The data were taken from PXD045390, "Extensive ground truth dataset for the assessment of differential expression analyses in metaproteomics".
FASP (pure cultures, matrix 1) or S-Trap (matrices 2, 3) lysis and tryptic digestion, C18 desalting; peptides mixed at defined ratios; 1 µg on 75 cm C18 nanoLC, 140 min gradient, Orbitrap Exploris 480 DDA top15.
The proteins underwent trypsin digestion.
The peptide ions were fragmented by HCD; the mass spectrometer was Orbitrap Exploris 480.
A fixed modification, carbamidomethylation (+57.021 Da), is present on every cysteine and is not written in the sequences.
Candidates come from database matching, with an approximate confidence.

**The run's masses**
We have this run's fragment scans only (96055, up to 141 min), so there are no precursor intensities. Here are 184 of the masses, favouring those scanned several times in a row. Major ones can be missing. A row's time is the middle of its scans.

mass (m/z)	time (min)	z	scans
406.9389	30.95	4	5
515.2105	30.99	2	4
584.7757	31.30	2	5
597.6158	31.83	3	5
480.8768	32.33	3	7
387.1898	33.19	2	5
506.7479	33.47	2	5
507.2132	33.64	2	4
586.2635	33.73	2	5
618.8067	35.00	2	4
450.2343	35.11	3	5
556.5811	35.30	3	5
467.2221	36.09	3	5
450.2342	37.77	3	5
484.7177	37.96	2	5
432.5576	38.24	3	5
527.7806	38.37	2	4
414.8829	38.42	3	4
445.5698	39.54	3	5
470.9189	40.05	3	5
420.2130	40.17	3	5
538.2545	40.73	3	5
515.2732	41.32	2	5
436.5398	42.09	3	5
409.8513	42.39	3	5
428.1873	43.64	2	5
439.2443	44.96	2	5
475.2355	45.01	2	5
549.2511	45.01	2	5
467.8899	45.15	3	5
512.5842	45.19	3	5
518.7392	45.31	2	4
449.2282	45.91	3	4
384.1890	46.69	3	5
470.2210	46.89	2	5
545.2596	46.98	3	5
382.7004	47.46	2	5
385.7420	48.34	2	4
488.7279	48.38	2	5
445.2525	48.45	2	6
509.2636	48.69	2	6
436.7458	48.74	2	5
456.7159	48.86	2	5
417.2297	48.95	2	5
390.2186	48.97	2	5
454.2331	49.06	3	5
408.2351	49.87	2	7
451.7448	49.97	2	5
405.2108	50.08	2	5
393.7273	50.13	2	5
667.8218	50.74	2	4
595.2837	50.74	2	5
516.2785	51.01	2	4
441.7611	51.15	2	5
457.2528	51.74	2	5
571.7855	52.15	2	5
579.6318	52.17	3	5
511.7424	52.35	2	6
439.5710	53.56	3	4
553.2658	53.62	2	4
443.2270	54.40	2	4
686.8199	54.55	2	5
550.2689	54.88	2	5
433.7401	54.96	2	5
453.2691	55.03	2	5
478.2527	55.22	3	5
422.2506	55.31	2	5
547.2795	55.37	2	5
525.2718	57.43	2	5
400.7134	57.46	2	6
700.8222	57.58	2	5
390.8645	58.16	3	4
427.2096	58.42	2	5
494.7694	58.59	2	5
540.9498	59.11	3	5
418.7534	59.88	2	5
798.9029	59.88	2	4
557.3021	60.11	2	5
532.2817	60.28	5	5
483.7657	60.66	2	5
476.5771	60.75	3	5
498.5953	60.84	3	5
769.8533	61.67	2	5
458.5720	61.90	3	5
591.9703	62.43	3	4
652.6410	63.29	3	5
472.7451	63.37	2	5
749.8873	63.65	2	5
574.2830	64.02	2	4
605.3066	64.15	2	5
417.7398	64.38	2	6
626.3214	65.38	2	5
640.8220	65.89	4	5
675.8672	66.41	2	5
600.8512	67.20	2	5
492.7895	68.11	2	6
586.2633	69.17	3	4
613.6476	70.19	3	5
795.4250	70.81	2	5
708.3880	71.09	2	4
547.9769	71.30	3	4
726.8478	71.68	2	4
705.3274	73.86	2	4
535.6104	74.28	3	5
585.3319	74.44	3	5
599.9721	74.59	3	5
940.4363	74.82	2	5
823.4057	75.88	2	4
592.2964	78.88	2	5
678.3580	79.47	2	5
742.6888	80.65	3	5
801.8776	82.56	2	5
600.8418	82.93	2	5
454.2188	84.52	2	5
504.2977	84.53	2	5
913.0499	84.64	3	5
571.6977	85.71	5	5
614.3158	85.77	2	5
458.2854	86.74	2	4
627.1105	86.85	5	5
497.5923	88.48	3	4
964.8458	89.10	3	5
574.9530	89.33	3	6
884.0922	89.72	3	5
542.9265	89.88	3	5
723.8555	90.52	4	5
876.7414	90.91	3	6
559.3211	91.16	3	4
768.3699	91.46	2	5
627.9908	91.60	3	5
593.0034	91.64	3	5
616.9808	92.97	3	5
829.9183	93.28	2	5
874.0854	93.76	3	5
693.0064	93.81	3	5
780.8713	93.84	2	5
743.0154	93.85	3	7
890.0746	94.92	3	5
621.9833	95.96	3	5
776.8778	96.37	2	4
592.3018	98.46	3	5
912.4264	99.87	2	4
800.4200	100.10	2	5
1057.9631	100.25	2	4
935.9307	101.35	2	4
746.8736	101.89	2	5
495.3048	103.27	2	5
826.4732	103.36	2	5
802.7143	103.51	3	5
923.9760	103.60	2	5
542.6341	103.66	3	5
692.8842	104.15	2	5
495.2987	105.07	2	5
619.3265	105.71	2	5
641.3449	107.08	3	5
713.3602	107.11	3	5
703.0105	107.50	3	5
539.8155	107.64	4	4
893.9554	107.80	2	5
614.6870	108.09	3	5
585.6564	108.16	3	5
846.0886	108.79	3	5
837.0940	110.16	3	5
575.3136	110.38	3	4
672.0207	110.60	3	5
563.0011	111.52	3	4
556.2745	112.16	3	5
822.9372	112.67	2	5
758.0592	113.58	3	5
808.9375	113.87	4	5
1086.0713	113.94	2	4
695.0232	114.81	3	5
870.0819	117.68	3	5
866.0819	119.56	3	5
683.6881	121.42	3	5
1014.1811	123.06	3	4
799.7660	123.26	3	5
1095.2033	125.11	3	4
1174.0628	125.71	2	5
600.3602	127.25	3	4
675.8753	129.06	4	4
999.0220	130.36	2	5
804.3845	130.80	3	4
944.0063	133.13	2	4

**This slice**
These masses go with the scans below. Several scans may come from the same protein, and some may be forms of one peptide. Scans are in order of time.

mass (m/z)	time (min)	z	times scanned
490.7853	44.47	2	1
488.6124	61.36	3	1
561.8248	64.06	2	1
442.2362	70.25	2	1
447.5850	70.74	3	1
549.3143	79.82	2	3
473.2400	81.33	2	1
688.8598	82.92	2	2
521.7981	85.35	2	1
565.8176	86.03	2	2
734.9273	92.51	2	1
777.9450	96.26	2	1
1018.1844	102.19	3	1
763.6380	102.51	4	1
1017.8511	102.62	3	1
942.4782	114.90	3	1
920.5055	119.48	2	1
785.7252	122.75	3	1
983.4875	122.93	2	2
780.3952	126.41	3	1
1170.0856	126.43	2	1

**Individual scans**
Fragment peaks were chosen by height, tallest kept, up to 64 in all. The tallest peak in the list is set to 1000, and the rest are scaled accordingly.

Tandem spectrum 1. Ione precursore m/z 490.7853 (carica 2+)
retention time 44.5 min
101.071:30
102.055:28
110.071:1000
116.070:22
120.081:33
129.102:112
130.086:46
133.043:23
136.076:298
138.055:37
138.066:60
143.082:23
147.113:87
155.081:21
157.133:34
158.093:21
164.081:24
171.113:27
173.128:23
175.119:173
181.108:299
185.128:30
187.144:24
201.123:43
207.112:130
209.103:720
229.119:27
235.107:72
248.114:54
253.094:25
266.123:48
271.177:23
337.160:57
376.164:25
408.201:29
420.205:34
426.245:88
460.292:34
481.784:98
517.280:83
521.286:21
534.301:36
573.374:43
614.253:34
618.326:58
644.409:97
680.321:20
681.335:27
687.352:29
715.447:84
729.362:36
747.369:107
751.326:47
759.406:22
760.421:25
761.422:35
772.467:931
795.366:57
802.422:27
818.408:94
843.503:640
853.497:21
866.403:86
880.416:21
Hits:
* HAGAALTALR, 99%
From: HTH-type transcriptional regulator PcaQ (pcaQ, Q1M6U7, Rhizobium johnstonii)
Identified fragments: immonium H (110.071) | AA internal (143.082) | AL-CO internal (157.133) | y1-NH3 (158.093) | y1 (175.119) | a2 (181.108) | AL internal (185.128) | b2 (209.103) | b3-H2O (248.114) | b3 (266.123) | y2-NH3 (271.177) | b4 (337.160) | b5 (408.201) | y4 (460.292) | prec-H2O^2 (481.784) | b6 (521.286) | y5 (573.374) | y6 (644.409) | y7 (715.447) | y8 (772.467) | y9 (843.503)

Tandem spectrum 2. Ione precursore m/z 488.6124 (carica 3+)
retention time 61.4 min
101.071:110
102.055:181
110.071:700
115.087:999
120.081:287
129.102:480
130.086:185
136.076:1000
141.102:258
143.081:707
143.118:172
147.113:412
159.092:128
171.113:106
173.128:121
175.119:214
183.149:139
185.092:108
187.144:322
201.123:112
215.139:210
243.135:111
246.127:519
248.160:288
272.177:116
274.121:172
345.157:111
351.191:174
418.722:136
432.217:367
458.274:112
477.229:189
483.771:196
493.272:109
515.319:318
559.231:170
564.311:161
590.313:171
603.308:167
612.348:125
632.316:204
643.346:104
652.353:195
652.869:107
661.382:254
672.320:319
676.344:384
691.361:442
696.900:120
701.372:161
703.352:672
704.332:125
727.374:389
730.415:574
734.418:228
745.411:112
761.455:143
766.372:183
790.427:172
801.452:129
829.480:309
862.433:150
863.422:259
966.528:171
Hits:
* AAELLHVSQPAVTK, 99%
From: HTH-type transcriptional regulator PcaQ (pcaQ, Q1M6U7, Rhizobium johnstonii)
Identified fragments: immonium Q (101.071) | immonium E (102.055) | immonium H (110.071) | a2 (115.087) | y1-H2O (129.102) | y1-NH3 (130.086) | b2 (143.081) | y1 (147.113) | y4-NH3^2 (201.123) | y2 (248.160) | y9^2 (483.771) | y5 (515.319) | y12-NH3^2 (652.869) | y12^2 (661.382) | y13^2 (696.900) | y7 (730.415) | b7 (734.418) | y8 (829.480) | y9 (966.528)

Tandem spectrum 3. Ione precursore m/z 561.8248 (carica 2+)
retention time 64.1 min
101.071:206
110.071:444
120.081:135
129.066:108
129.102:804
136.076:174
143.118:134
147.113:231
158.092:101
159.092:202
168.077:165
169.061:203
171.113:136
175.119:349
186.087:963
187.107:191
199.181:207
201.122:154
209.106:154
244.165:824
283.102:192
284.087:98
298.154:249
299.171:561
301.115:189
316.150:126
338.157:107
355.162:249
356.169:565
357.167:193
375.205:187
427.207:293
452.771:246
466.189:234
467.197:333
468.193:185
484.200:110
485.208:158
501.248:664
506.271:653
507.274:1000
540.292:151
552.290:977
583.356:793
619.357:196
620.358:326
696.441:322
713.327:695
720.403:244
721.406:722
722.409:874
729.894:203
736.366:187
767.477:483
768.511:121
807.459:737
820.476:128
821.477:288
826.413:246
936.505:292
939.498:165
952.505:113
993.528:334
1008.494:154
Hits:
* AFHALPPLTR, 99%
From: DNA polymerase I (polA, Q9S1G2, Rhizobium leguminosarum)
Identified fragments: immonium H (110.071) | immonium F (120.081) | y1-NH3 (158.092) | y1 (175.119) | b3-H2O (338.157) | b3 (356.169) | b4 (427.207) | y8^2 (452.771) | b5 (540.292) | y5 (583.356) | y6 (696.441) | y7 (767.477)
Probably co-isolated: GQIIPDPCPK (2+, m/z 562.79): y1 (147.113) | b2 (186.087) | y2 (244.165) | b3 (299.171) | y4 (501.248) | y6 (713.327) | y7 (826.413) | y8 (939.498)

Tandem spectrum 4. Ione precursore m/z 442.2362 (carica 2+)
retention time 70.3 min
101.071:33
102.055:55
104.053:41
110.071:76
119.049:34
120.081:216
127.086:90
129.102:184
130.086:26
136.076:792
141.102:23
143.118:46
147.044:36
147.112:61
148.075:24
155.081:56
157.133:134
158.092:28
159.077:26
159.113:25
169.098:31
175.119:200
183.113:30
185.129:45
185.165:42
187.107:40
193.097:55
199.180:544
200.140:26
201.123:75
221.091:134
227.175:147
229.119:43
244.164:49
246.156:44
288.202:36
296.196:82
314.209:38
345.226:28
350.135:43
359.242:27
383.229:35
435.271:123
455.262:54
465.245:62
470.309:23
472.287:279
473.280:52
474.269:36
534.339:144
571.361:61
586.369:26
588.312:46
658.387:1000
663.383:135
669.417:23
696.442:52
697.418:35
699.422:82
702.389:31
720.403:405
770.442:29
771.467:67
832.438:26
Hits:
* YGEVFLR, 99%
From: HTH-type transcriptional regulator PcaQ (pcaQ, Q1M6U7, Rhizobium johnstonii)
Identified fragments: immonium E (102.055) | immonium F (120.081) | immonium Y (136.076) | y1-NH3 (158.092) | y1 (175.119) | a2 (193.097) | b2 (221.091) | y2 (288.202) | b3 (350.135) | y3 (435.271) | y4 (534.339) | y5 (663.383) | y6-H2O (702.389) | y6 (720.403)

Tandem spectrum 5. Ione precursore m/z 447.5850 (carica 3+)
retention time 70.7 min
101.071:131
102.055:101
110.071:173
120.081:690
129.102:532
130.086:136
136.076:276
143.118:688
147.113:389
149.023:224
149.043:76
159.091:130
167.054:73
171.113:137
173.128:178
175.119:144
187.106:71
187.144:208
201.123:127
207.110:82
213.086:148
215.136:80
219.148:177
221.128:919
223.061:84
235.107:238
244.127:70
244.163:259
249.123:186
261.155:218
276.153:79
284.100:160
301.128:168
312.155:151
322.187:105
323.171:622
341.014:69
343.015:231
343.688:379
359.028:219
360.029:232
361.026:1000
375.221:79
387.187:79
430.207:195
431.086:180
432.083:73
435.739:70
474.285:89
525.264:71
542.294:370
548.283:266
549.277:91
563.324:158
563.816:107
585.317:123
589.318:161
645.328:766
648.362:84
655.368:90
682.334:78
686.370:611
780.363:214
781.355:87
Hits:
* DKQIGIPDVVEK, 99%
From: a variant or close relative of DNA polymerase I (polA, Q9S1G2, Rhizobium leguminosarum)
Identified fragments: immonium Q (101.071) | immonium E (102.055) | y1-H2O (129.102) | y1-NH3 (130.086) | y1 (147.113) | b2 (244.127) | y2 (276.153) | y6^2 (343.688) | y3 (375.221) | y4 (474.285) | b5-NH3 (525.264) | b5 (542.294) | y5 (589.318) | b6 (655.368) | y6 (686.370)

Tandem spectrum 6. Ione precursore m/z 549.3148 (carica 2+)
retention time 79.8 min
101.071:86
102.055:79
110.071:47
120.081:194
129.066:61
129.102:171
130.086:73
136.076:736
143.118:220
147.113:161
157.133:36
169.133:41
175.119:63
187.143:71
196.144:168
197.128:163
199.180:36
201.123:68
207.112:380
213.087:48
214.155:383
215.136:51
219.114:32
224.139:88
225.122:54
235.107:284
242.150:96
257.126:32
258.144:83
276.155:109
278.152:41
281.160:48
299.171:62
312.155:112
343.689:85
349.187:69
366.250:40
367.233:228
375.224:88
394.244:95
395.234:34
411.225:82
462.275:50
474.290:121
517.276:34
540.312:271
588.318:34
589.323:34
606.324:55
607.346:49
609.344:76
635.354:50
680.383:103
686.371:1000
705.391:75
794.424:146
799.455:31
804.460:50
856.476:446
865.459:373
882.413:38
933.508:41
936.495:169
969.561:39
Against scan 5, the neutral mass is about 243.12 Da lighter. The peaks in common include scan 5's y1, y2, y3, y4, y5, y6 and y6^2. Moved by the same mass: that scan's b5 to 299.171 (b3 here).
Hits:
* QIGIPDVVEK, 99%
From: a variant or close relative of DNA polymerase I (polA, Q9S1G2, Rhizobium leguminosarum)
Identified fragments: a1 (101.071) | immonium E (102.055) | y1-H2O (129.102) | y1-NH3 (130.086) | y1 (147.113) | PD internal (213.087) | a2 (214.155) | b2-H2O (224.139) | b2-NH3 (225.122) | b2 (242.150) | y2-H2O (258.144) | y2 (276.155) | b3-H2O (281.160) | b3 (299.171) | PDV internal (312.155) | y6^2 (343.689) | y3 (375.224) | b4-H2O (394.244) | PDVV internal (411.225) | y4 (474.290) | prec-H2O^2 (540.312) | y5 (589.323) | b6-H2O (606.324) | y6 (686.371) | b7-H2O (705.391) | y7 (799.455) | b8-H2O (804.460) | y8 (856.476) | b9-H2O (933.508) | y9 (969.561)
Probably co-isolated: YAANAFLAMK (2+, m/z 550.28): b2 (235.107) | y2 (278.152) | y3 (349.187) | y4 (462.275) | y5 (609.344) | y6 (680.383) | y7 (794.424) | y8 (865.459) | y9 (936.495)

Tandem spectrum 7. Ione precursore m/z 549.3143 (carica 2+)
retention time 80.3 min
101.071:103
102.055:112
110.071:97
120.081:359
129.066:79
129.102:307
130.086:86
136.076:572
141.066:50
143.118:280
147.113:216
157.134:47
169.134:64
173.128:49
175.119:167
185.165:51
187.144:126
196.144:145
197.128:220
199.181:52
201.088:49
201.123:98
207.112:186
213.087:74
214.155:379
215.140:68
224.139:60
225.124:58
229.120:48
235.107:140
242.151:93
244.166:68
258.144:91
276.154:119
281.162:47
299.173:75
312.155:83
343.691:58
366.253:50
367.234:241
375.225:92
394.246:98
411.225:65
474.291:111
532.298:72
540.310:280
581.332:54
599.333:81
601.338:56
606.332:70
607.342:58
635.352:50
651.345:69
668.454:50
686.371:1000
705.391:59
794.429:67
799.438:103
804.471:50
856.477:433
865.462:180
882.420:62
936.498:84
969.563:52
The same precursor as scan 6 and at about the same time. Recurring here: that scan's y1, y2, y3, y4, y6, y6^2, y8 and y9.
Hits:
* QIGIPDVVEK, 99%
From: a variant or close relative of DNA polymerase I (polA, Q9S1G2, Rhizobium leguminosarum)
Identified fragments: a1 (101.071) | immonium E (102.055) | y1-H2O (129.102) | y1-NH3 (130.086) | y1 (147.113) | VE-CO internal (201.123) | PD internal (213.087) | a2 (214.155) | b2-H2O (224.139) | b2-NH3 (225.124) | VE internal (229.120) | b2 (242.151) | y2-H2O (258.144) | y2 (276.154) | b3-H2O (281.162) | b3 (299.173) | PDV internal (312.155) | y6^2 (343.691) | y3 (375.225) | b4-H2O (394.246) | PDVV internal (411.225) | y4 (474.291) | prec-H2O^2 (540.310) | b6-H2O (606.332) | y6 (686.371) | b7-H2O (705.391) | b8-H2O (804.471) | y8 (856.477) | y9 (969.563)

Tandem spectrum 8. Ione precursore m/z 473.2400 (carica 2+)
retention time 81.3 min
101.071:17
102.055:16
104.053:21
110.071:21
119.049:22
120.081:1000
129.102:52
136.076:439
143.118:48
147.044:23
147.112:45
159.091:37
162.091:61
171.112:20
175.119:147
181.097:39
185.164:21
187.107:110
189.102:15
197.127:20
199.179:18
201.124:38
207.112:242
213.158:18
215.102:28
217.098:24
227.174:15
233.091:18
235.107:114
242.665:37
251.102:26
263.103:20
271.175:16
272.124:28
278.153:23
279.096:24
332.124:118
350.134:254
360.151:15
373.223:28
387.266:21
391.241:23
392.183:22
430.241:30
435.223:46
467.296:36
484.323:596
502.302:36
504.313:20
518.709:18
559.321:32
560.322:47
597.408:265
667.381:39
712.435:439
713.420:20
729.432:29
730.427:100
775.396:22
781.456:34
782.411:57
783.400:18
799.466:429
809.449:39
Hits:
* YDYLLMK, 90%
From: a variant or close relative of DNA polymerase I (polA, Q9S1G2, Rhizobium leguminosarum)
Identified fragments: immonium M (104.053) | y1-H2O (129.102) | immonium Y (136.076) | y1 (147.112) | a2 (251.102) | y2 (278.153) | b2 (279.096) | y3-H2O (373.223) | y3 (391.241) | y4 (504.313) | y5 (667.381) | y6 (782.411)
Probably co-isolated: FSDLPVIR (2+, m/z 473.77): y1 (175.119) | b2 (235.107) | b3 (350.134) | y4 (484.323) | y5 (597.408) | y6 (712.435) | y7 (799.466)

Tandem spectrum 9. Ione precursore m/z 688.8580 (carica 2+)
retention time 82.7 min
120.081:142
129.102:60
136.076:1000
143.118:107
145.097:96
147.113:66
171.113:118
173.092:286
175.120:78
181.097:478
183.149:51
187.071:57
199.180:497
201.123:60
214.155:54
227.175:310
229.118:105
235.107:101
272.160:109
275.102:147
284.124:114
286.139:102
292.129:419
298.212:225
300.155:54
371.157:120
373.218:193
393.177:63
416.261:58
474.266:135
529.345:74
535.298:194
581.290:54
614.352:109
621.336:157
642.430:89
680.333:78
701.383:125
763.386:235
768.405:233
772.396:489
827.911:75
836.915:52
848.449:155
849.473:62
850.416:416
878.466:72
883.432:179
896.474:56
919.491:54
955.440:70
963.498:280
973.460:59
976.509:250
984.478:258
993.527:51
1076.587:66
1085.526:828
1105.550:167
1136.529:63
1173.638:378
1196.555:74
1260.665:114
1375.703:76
Hits:
* TAVEGAFSPADLAK, 99%
From: a variant or close relative of DNA polymerase I (polA, Q9S1G2, Rhizobium leguminosarum)
Identified fragments: immonium F (120.081) | y1-H2O (129.102) | a2 (145.097) | y1 (147.113) | b2 (173.092) | y2-NH3 (201.123) | b3 (272.160) | y6 (614.352) | y7 (701.383) | y8 (848.449) | y9 (919.491) | y10 (976.509) | y11 (1105.550)
Probably co-isolated: YQTTDFFTPTR (2+, m/z 688.83): y1 (175.120) | b2 (292.129) | y3 (373.218) | b3 (393.177) | y4 (474.266) | y5 (621.336) | y6 (768.405) | y7 (883.432) | y8 (984.478) | y9 (1085.526)

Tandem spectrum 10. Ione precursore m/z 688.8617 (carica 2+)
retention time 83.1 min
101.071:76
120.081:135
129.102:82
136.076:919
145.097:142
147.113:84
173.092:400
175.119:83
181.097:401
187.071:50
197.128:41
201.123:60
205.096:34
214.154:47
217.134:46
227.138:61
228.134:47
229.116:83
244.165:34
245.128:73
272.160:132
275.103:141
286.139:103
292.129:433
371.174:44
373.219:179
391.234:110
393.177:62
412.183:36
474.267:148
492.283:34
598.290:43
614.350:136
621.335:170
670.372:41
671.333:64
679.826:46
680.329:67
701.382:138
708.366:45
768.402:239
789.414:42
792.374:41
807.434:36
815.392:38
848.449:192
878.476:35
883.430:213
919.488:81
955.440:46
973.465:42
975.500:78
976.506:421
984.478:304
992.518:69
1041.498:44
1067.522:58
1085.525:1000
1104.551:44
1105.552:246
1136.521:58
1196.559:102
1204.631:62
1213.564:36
Same precursor as scan 9 and at about the same time. The peaks in common include that scan's b3, y1, y6, y7, y8, y9, y10 and y11.
Hits:
* TAVEGAFSPADLAK, 90%
From: a variant or close relative of DNA polymerase I (polA, Q9S1G2, Rhizobium leguminosarum)
Identified fragments: immonium F (120.081) | y1-H2O (129.102) | a2 (145.097) | y1 (147.113) | b2 (173.092) | y2-NH3 (201.123) | a3 (244.165) | b3 (272.160) | VEG internal (286.139) | y6 (614.350) | y7 (701.382) | y8 (848.449) | y9 (919.488) | y10 (976.506) | y11 (1105.552)
Probably co-isolated: YQTTDFFTPTR (2+, m/z 688.83): y1 (175.119) | b2 (292.129) | y3 (373.219) | b3 (393.177) | y4 (474.267) | y5 (621.335) | y6 (768.402) | y7 (883.430) | y8 (984.478) | y9 (1085.525)

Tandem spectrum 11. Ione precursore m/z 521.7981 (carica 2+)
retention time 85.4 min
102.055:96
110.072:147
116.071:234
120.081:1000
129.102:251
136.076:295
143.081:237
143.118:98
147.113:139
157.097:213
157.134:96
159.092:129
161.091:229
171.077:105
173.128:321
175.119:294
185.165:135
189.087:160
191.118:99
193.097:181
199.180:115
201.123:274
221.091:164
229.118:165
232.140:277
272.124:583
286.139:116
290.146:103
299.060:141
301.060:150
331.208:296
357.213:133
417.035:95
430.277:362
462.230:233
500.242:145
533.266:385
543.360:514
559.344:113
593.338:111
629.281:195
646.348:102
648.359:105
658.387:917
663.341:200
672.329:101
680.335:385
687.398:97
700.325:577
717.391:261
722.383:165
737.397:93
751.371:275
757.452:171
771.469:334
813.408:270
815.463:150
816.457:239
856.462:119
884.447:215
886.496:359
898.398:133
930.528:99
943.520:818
Hits:
* VGDLDLVVGR, 50%
* VGDLDIVVGR, 50%
From: HTH-type transcriptional regulator PcaQ (pcaQ, Q1M6U7, Rhizobium johnstonii)
Identified fragments under the best match: a2 (129.102) | b2 (157.097) | y1 (175.119) | y2 (232.140) | b3 (272.124) | GDL internal (286.139) | y3 (331.208) | y4 (430.277) | y5 (543.360) | y6 (658.387) | y7 (771.469) | y8 (886.496) | y9 (943.520)
Probably co-isolated: RDLDEALAFATEGR (3+, m/z 521.93): y4 (462.230) | b4 (500.242) | y5 (533.266) | y6 (680.335) | b6 (700.325) | y7 (751.371) | b7 (813.408) | b8 (884.447)

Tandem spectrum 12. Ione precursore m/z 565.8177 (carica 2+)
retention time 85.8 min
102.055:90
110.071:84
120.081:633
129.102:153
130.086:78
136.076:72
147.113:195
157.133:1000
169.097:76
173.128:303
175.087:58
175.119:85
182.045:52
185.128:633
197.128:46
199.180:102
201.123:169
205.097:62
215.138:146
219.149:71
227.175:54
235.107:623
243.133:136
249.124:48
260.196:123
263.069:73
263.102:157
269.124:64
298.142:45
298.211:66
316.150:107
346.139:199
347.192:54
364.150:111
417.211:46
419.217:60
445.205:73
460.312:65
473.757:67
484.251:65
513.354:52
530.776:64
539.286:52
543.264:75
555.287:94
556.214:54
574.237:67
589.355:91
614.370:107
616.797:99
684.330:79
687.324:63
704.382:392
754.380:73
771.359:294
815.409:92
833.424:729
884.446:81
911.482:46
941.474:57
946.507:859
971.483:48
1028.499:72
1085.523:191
Hits:
* ALLEDESILK, 99%
From: a variant or close relative of DNA polymerase I (polA, Q9S1G2, Rhizobium leguminosarum)
Identified fragments: immonium E (102.055) | y1-H2O (129.102) | y1-NH3 (130.086) | y1 (147.113) | a2 (157.133) | SI-CO internal (173.128) | b2 (185.128) | LL-CO internal (199.180) | SI internal (201.123) | LE-CO internal (215.138) | LL internal (227.175) | LE internal (243.133) | y2 (260.196) | b3 (298.211) | y7^2 (417.211) | y4 (460.312) | y8^2 (473.757) | y5 (589.355) | y6 (704.382) | y7-H2O (815.409) | y7 (833.424) | y8 (946.507)
Probably co-isolated: DFTVFGGSLSEAHAEK (3+, m/z 565.60): b2 (263.102) | y3 (347.192) | b3 (364.150) | y4 (484.251) | y5 (555.287) | y6 (684.330) | y7 (771.359) | y8 (884.446) | y9 (971.483) | y10 (1028.499) | y11 (1085.523)

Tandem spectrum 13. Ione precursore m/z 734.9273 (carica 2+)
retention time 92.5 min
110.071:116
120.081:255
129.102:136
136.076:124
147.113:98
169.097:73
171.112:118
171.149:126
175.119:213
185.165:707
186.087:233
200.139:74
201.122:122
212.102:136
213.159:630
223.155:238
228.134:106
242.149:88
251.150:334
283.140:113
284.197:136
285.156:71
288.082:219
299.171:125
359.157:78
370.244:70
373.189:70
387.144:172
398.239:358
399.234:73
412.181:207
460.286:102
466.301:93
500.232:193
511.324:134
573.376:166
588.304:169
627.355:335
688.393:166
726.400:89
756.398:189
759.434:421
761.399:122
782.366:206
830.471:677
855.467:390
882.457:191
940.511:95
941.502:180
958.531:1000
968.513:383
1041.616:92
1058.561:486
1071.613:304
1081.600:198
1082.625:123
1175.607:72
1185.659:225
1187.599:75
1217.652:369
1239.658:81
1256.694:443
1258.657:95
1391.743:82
Hits:
* IVANIQAADITLAR, 99%
From: Glyoxalase protein (RL4642, Q1MAB4, Rhizobium johnstonii)
Identified fragments: VA internal (171.112) | y1 (175.119) | a2 (185.165) | AN internal (186.087) | NI-CO internal (200.139) | b2 (213.159) | NI internal (228.134) | IQ internal (242.149) | b3 (284.197) | VAN internal (285.156) | ANI internal (299.171) | a4 (370.244) | b4 (398.239) | y4 (460.286) | b5 (511.324) | y5 (573.376) | y6 (688.393) | y7 (759.434) | y8 (830.471) | y9-H2O (940.511) | y9-NH3 (941.502) | y9 (958.531) | y10 (1071.613) | y11 (1185.659) | y12-NH3 (1239.658) | y12 (1256.694)
Probably co-isolated: DGDVLIVEPGAQVR (2+, m/z 734.40): b3 (288.082) | b5 (500.232) | y6 (627.355) | y7 (756.398) | y8 (855.467)

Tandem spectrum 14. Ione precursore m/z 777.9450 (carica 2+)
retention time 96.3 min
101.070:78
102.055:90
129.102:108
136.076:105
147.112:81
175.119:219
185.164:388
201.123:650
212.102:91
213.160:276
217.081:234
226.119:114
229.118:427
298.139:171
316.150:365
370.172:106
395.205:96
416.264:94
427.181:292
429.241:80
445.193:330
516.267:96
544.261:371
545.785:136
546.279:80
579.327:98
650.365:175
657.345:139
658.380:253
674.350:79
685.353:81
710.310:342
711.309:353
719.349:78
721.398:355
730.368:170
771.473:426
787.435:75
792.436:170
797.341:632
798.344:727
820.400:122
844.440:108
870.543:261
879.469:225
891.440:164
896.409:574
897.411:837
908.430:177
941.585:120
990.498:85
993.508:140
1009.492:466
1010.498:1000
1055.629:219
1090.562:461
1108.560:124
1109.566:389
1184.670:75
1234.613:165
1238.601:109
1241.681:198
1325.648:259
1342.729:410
Hits:
* IVTGENAVLLEQLR, 99%
From: HTH-type transcriptional regulator PcaQ (pcaQ, Q1M6U7, Rhizobium johnstonii)
Identified fragments: immonium Q (101.070) | immonium E (102.055) | y1 (175.119) | a2 (185.164) | b2 (213.160) | y3 (416.264) | y5 (658.380) | b7 (685.353) | y13^2 (721.398) | y6 (771.473) | y7 (870.543) | y8 (941.585) | y9 (1055.629) | y10 (1184.670) | y11 (1241.681) | y12 (1342.729)
Probably co-isolated: DISEVIVSGEEGYR (2+, m/z 776.88): b2 (229.118) | b3 (316.150) | y3 (395.205) | b4 (445.193) | b5 (544.261) | b6 (657.345) | y6 (710.310) | y7 (797.341) | y8 (896.409) | y9 (1009.492) | y10 (1108.560)

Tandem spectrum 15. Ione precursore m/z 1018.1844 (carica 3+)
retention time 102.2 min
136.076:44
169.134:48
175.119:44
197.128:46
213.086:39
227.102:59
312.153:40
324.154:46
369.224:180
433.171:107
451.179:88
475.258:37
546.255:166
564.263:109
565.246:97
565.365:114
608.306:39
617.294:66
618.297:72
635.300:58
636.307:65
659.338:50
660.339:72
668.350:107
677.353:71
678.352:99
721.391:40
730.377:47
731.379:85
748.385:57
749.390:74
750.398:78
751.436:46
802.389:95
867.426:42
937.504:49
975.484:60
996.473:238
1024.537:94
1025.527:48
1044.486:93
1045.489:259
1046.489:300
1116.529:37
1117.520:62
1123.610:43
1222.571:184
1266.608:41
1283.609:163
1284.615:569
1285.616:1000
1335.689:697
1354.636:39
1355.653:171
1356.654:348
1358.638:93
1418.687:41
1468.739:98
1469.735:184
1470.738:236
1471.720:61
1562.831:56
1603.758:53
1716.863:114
Hits:
* ARGPDLDAAEPEPVAGGIPDVSGESVPVPPR selected as M+1, 90%
From: a variant or close relative of DNA polymerase I (polA, Q9S1G2, Rhizobium leguminosarum)
Identified fragments: y1 (175.119) | PDV internal (312.153) | PEP internal (324.154) | y3 (369.224) | y13-H2O^2 (659.338) | y13^2 (668.350) | y7 (751.436) | b17^2 (802.389) | b9 (867.426) | y9 (937.504) | b10 (996.473) | y10 (1024.537) | y11 (1123.610) | b12 (1222.571) | b27-H2O^2 (1283.609) | y13 (1335.689) | b14 (1418.687) | b15-H2O (1471.720) | y16 (1562.831) | b17 (1603.758) | b18 (1716.863)

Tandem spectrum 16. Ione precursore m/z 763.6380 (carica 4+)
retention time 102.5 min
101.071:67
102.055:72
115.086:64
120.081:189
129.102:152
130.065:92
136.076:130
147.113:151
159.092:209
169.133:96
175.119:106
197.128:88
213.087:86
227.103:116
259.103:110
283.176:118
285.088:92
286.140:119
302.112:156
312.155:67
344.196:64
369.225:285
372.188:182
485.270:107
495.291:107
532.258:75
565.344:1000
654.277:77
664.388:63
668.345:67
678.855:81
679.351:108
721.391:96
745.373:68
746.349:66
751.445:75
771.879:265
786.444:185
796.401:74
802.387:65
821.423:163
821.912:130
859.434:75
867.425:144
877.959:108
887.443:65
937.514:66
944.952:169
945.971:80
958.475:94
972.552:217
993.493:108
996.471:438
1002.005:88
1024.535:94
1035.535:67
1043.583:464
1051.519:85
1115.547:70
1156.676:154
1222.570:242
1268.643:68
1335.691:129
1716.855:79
Hits:
* ARGPDLDAAEPEPVAGGIPDVSGESVPVPPR, 90%
From: a variant or close relative of DNA polymerase I (polA, Q9S1G2, Rhizobium leguminosarum)
Identified fragments: immonium E (102.055) | y1 (175.119) | y5^2 (283.176) | PDV internal (312.155) | y3 (369.225) | PVAGGI internal (495.291) | y5 (565.344) | y13^2 (668.345) | b15^2 (745.373) | y7 (751.445) | b8 (796.401) | b17^2 (802.387) | b9 (867.425) | y9 (937.514) | b10 (996.471) | y10 (1024.535) | b12 (1222.570) | y13 (1335.691) | b18 (1716.855)
Probably co-isolated: SGNLIASVAQEGLIR (2+, m/z 764.43): b3 (259.103) | b4 (372.188) | b5 (485.270) | y7 (786.444) | y9 (972.552) | y10 (1043.583)

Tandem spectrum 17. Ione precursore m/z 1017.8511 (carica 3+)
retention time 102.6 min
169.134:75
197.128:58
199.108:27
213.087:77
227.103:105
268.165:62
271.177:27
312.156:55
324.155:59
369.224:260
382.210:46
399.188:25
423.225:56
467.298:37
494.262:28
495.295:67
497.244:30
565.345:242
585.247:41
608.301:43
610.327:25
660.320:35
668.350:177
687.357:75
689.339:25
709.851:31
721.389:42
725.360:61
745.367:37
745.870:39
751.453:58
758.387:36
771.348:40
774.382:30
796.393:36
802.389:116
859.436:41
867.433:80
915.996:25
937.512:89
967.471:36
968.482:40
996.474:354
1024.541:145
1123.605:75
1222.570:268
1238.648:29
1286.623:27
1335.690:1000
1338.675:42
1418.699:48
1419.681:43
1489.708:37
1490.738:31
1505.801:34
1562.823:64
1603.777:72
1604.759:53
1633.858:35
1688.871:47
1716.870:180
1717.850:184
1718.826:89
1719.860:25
The same neutral mass as scan 16, at another charge and at about the same time. The peaks in common include that scan's b18, y3, y5, y7, y9, y10, y13 and y13^2.
Hits:
* ARGPDLDAAEPEPVAGGIPDVSGESVPVPPR, 99%
From: a variant or close relative of DNA polymerase I (polA, Q9S1G2, Rhizobium leguminosarum)
Identified fragments: PV-CO internal (169.134) | PV internal (197.128) | EP-CO internal (199.108) | PD internal (213.087) | EP internal (227.103) | PVA internal (268.165) | PDV internal (312.156) | PEP internal (324.155) | y3 (369.224) | PVAGG internal (382.210) | PDVS internal (399.188) | PEPV internal (423.225) | PEPVA internal (494.262) | PVAGGI internal (495.295) | b5 (497.244) | y5 (565.345) | b6 (610.327) | b13^2 (660.320) | y13^2 (668.350) | b14^2 (709.851) | b7 (725.360) | b15^2 (745.367) | b15^2 isotope (745.870) | y7 (751.453) | b8 (796.393) | b17^2 (802.389) | b9 (867.433) | y9 (937.512) | a10 (968.482) | b10 (996.474) | y10 (1024.541) | y11 (1123.605) | b12 (1222.570) | y12 (1238.648) | y13 (1335.690) | b14 (1418.699) | b15 (1489.708) | y30^2 (1490.738) | y15 (1505.801) | y16 (1562.823) | b17 (1603.777) | y17 (1633.858) | a18 (1688.871) | b18 (1716.870)

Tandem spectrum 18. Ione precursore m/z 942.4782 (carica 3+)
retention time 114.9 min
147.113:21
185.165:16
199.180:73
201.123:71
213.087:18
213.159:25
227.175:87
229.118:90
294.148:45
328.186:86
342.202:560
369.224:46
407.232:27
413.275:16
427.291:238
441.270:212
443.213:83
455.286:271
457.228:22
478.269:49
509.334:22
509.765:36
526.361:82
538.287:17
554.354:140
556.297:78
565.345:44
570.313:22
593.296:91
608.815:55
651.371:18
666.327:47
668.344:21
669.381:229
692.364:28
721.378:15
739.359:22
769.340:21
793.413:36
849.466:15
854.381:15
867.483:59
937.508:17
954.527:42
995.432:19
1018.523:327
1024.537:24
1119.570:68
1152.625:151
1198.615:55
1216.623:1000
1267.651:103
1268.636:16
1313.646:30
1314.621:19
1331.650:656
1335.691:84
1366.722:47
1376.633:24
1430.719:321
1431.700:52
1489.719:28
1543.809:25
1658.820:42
Hits:
* GPDLDAAEPEPVAGGIPDVSGESVPVPPR selected as M+1, 55%
* none of these, 45%
From: a variant or close relative of DNA polymerase I (polA, Q9S1G2, Rhizobium leguminosarum), if the peptide is right
Identified fragments: y3 (369.224) | y5 (565.345) | y13^2 (668.344) | b8 (769.340) | y9 (937.508) | b10 (995.432) | y10 (1024.537) | y23-H2O^2 (1119.570) | y13 (1335.691) | b15 (1376.633) | b16 (1489.719)

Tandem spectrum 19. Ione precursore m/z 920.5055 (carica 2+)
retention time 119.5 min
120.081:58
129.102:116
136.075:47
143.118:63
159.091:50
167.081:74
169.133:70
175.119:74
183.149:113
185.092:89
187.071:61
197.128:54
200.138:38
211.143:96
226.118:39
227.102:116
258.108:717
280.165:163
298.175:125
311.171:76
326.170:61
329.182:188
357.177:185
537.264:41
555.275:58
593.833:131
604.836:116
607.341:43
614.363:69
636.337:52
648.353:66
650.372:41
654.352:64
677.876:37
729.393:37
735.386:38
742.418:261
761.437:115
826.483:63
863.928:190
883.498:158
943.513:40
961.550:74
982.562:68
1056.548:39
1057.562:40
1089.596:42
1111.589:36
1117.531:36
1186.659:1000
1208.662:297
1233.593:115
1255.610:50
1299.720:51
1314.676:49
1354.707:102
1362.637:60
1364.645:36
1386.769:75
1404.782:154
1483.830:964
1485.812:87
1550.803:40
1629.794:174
Hits:
* ADAVPSLPQSILMQTIR, 99%
From: HTH-type transcriptional regulator PcaQ (pcaQ, Q1M6U7, Rhizobium johnstonii)
Identified fragments: PS-H2O internal (167.081) | VP-CO internal (169.133) | y1 (175.119) | LP-CO internal (183.149) | PS internal (185.092) | b2 (187.071) | VP internal (197.128) | LP internal (211.143) | PQ internal (226.118) | b3 (258.108) | PSL-H2O internal (280.165) | PSL internal (298.175) | a4 (329.182) | b4 (357.177) | y10^2 (593.833) | b7-H2O (636.337) | y5 (648.353) | y11^2 (650.372) | b7 (654.352) | y13^2 (742.418) | y6 (761.437) | y8 (961.550) | y9 (1089.596) | y10 (1186.659) | y12 (1386.769) | y13 (1483.830)
Probably co-isolated: AKPEVGLWMENVPVPEVGPNDVLIR (3+, m/z 920.16): b2 (200.138) | y7 (826.483) | y8 (883.498) | y9 (982.562) | y11 (1208.662) | b11 (1255.610) | y13 (1404.782) | b14 (1550.803)

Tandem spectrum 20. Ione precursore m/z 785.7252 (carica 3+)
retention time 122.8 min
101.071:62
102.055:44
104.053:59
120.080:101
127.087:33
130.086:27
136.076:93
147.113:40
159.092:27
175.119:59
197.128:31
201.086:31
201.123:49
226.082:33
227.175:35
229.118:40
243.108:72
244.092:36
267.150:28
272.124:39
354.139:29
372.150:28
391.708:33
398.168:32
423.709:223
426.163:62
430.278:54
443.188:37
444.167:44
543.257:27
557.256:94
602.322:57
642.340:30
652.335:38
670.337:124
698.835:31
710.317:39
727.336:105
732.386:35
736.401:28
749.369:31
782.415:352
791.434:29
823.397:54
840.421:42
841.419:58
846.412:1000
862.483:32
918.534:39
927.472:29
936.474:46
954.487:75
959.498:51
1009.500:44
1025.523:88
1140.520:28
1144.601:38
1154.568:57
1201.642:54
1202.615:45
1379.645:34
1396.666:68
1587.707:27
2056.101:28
Hits:
* N[Deamidated]GVGDLLGGGLAENQIPM[Oxidation]GDALAR, 99%
From: a variant or close relative of DNA polymerase I (polA, Q9S1G2, Rhizobium leguminosarum)
Identified fragments: immonium Q (101.071) | immonium E (102.055) | immonium M (104.053) | y1 (175.119) | AE internal (201.086) | DL-CO internal (201.123) | EN-H2O internal (226.082) | LL internal (227.175) | DL internal (229.118) | NQ internal (243.108) | EN internal (244.092) | b3 (272.124) | ENQ-H2O internal (354.139) | ENQ internal (372.150) | y8-CH4SO^2 (391.708) | y8^2 (423.709) | b5-H2O (426.163) | y4 (430.278) | AENQ internal (443.188) | b5 (444.167) | b6 (557.256) | y6 (602.322) | a7 (642.340) | b7-H2O (652.335) | b7 (670.337) | y7 (749.369) | y8-CH4SO (782.415) | b10-H2O (823.397) | y8 (846.412) | b11-H2O (936.474) | b11 (954.487) | y9 (959.498) | b12 (1025.523) | b13 (1154.568) | b15-NH3 (1379.645) | b15 (1396.666)

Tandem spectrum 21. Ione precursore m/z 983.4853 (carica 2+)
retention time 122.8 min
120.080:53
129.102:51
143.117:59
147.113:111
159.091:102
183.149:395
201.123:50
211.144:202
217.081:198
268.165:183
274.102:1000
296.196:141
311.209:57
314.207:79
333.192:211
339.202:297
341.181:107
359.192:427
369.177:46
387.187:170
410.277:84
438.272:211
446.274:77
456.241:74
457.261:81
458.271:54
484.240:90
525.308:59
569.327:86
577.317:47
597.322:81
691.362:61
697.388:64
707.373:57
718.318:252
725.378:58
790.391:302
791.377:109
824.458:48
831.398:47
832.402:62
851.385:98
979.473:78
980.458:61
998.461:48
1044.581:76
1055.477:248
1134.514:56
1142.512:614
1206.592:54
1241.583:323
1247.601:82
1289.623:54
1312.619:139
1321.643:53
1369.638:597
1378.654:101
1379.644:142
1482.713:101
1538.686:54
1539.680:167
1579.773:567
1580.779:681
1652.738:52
Hits:
* TDGLPIGAVSGFCNMLWK, 99%
From: DNA polymerase I (polA, Q9S1G2, Rhizobium leguminosarum)
Identified fragments: immonium F (120.080) | y1-H2O (129.102) | y1 (147.113) | immonium W (159.091) | LP-CO internal (183.149) | LP internal (211.144) | b2 (217.081) | GLP internal (268.165) | b3 (274.102) | y2 (333.192) | PIGA internal (339.202) | a4 (359.192) | b4-H2O (369.177) | b4 (387.187) | PIGAV internal (438.272) | y3 (446.274) | a5 (456.241) | b5 (484.240) | a6 (569.327) | y4 (577.317) | b6 (597.322) | y5 (691.362) | a8 (697.388) | b8-H2O (707.373) | b8 (725.378) | y14^2 (790.391) | b9 (824.458) | y6 (851.385) | y7 (998.461) | y8 (1055.477) | y9 (1142.512) | y10 (1241.583) | y11 (1312.619) | y12 (1369.638) | y13 (1482.713) | y14 (1579.773) | y14 isotope (1580.779)

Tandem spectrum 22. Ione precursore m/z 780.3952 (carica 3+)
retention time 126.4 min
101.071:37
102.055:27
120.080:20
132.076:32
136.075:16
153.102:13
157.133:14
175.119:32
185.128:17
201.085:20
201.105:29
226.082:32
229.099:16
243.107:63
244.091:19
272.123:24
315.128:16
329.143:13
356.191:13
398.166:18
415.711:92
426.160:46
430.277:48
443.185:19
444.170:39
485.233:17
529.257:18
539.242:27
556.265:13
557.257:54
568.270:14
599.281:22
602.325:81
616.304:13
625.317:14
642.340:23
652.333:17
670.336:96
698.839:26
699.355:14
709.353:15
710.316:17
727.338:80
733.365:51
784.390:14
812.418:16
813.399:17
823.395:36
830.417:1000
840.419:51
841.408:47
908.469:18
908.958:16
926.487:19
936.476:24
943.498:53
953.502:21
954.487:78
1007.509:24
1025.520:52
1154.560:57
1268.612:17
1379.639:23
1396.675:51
Against scan 20, the neutral mass is about 15.99 Da lighter. Recurring here: scan 20's b7, b11, b12, b13, b15, y1, y4 and y6. Moved by the same mass, divided by the ion's charge: that scan's y7 to 733.365, y8 to 830.417, y8^2 to 415.711, y9 to 943.498.
Hits:
* N[Deamidated]GVGDLLGGGLAENQIPMGDALAR, 99%
From: a variant or close relative of DNA polymerase I (polA, Q9S1G2, Rhizobium leguminosarum)
Identified fragments: immonium Q (101.071) | immonium E (102.055) | LA-CO internal (157.133) | y1 (175.119) | LA internal (185.128) | AE internal (201.085) | PM-CO internal (201.105) | EN-H2O internal (226.082) | PM internal (229.099) | NQ internal (243.107) | EN internal (244.091) | b3 (272.123) | AEN internal (315.128) | b4 (329.143) | NQI internal (356.191) | y8^2 (415.711) | b5-H2O (426.160) | y4 (430.277) | AENQ internal (443.185) | b5 (444.170) | ENQI internal (485.233) | a6 (529.257) | b6-H2O (539.242) | b6 (557.257) | y6 (602.325) | a7 (642.340) | b7-H2O (652.333) | b7 (670.336) | b8-H2O (709.353) | y7 (733.365) | b9 (784.390) | y8-H2O (812.418) | y8-NH3 (813.399) | b10-H2O (823.395) | y8 (830.417) | b10 (841.408) | y9-NH3 (926.487) | b11-H2O (936.476) | y9 (943.498) | b11 (954.487) | b12-H2O (1007.509) | b12 (1025.520) | b13 (1154.560) | b14 (1268.612) | b15-NH3 (1379.639) | b15 (1396.675)

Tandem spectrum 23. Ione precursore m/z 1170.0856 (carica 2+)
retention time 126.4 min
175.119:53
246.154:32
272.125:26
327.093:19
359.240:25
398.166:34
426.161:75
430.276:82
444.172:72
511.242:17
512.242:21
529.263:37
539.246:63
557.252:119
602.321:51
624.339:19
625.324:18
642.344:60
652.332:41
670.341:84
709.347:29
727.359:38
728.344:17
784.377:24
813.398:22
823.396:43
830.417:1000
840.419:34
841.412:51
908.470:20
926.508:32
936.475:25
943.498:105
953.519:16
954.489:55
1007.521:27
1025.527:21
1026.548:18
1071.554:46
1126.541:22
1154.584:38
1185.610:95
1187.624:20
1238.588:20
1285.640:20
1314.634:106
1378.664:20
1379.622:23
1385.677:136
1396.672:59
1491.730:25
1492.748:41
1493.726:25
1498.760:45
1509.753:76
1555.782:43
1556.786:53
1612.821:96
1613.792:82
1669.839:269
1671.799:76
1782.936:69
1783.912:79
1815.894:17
Same neutral mass as scan 22, in a different charge state and at about the same time. The peaks in common include that scan's b12, b13, b15, y1, y4, y6, y8 and y9.
Hits:
* N[Deamidated]GVGDLLGGGLAENQIPMGDALAR, 99%
From: a variant or close relative of DNA polymerase I (polA, Q9S1G2, Rhizobium leguminosarum)
Identified fragments: y1 (175.119) | y2 (246.154) | b3 (272.125) | y3 (359.240) | b5-H2O (426.161) | y4 (430.276) | b5 (444.172) | a6 (529.263) | b6-H2O (539.246) | b6 (557.252) | y6 (602.321) | a7 (642.344) | b7-H2O (652.332) | b7 (670.341) | b8-H2O (709.347) | b8 (727.359) | b9 (784.377) | y8-NH3 (813.398) | b10-H2O (823.396) | y8 (830.417) | b10 (841.412) | b11-H2O (936.475) | y9 (943.498) | b11 (954.489) | b12-H2O (1007.521) | b12 (1025.527) | y10 (1071.554) | b13 (1154.584) | y11 (1185.610) | y12 (1314.634) | b15-H2O (1378.664) | b15-NH3 (1379.622) | y13 (1385.677) | b15 (1396.672) | b16-H2O (1491.730) | b16-NH3 (1492.748) | y14 (1498.760) | b16 (1509.753) | y15 (1555.782) | y15 isotope (1556.786) | y16 (1612.821) | y17 (1669.839) | y18 (1782.936)

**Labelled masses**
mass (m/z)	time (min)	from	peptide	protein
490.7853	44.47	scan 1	HAGAALTALR	pcaQ
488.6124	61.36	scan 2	AAELLHVSQPAVTK	pcaQ
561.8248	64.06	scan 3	AFHALPPLTR	polA
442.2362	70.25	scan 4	YGEVFLR	pcaQ
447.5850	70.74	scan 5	DKQIGIPDVVEK	a variant or close relative of polA
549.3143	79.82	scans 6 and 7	QIGIPDVVEK	a variant or close relative of polA
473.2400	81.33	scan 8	YDYLLMK	a variant or close relative of polA
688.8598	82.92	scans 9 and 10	TAVEGAFSPADLAK	a variant or close relative of polA
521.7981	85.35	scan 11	VGDLDLVVGR (I or L uncertain)	pcaQ
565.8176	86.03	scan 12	ALLEDESILK	a variant or close relative of polA
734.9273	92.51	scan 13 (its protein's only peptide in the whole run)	IVANIQAADITLAR	Glyoxalase protein (Q1MAB4) (rests on one peptide)
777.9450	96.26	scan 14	IVTGENAVLLEQLR	pcaQ
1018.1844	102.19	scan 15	ARGPDLDAAEPEPVAGGIPDVSGESVPVPPR selected as M+1	a variant or close relative of polA
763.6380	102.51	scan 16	ARGPDLDAAEPEPVAGGIPDVSGESVPVPPR	a variant or close relative of polA
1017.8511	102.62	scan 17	ARGPDLDAAEPEPVAGGIPDVSGESVPVPPR	a variant or close relative of polA
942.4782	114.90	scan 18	GPDLDAAEPEPVAGGIPDVSGESVPVPPR selected as M+1 (uncertain)	a variant or close relative of polA, if the peptide is right
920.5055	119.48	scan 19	ADAVPSLPQSILMQTIR	pcaQ
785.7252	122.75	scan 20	N[Deamidated]GVGDLLGGGLAENQIPM[Oxidation]GDALAR	a variant or close relative of polA
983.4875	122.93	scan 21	TDGLPIGAVSGFCNMLWK	polA
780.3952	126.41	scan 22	N[Deamidated]GVGDLLGGGLAENQIPMGDALAR	a variant or close relative of polA
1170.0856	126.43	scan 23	N[Deamidated]GVGDLLGGGLAENQIPMGDALAR	a variant or close relative of polA

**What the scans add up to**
- Scans 1, 2, 4, 11, 14 and 19: 6 peptides of HTH-type transcriptional regulator PcaQ (pcaQ, Q1M6U7, Rhizobium johnstonii). These scans cover residues 26-39, 65-81, 129-152 and 282-298 of its 306 residues.
- Scans 3, 5, 6, 7, 8, 9, 10, 12, 15, 16, 17, 20, 21, 22 and 23: 9 peptides of DNA polymerase I (polA, Q9S1G2, Rhizobium leguminosarum) or of its close relatives. Scan 18 may belong here too.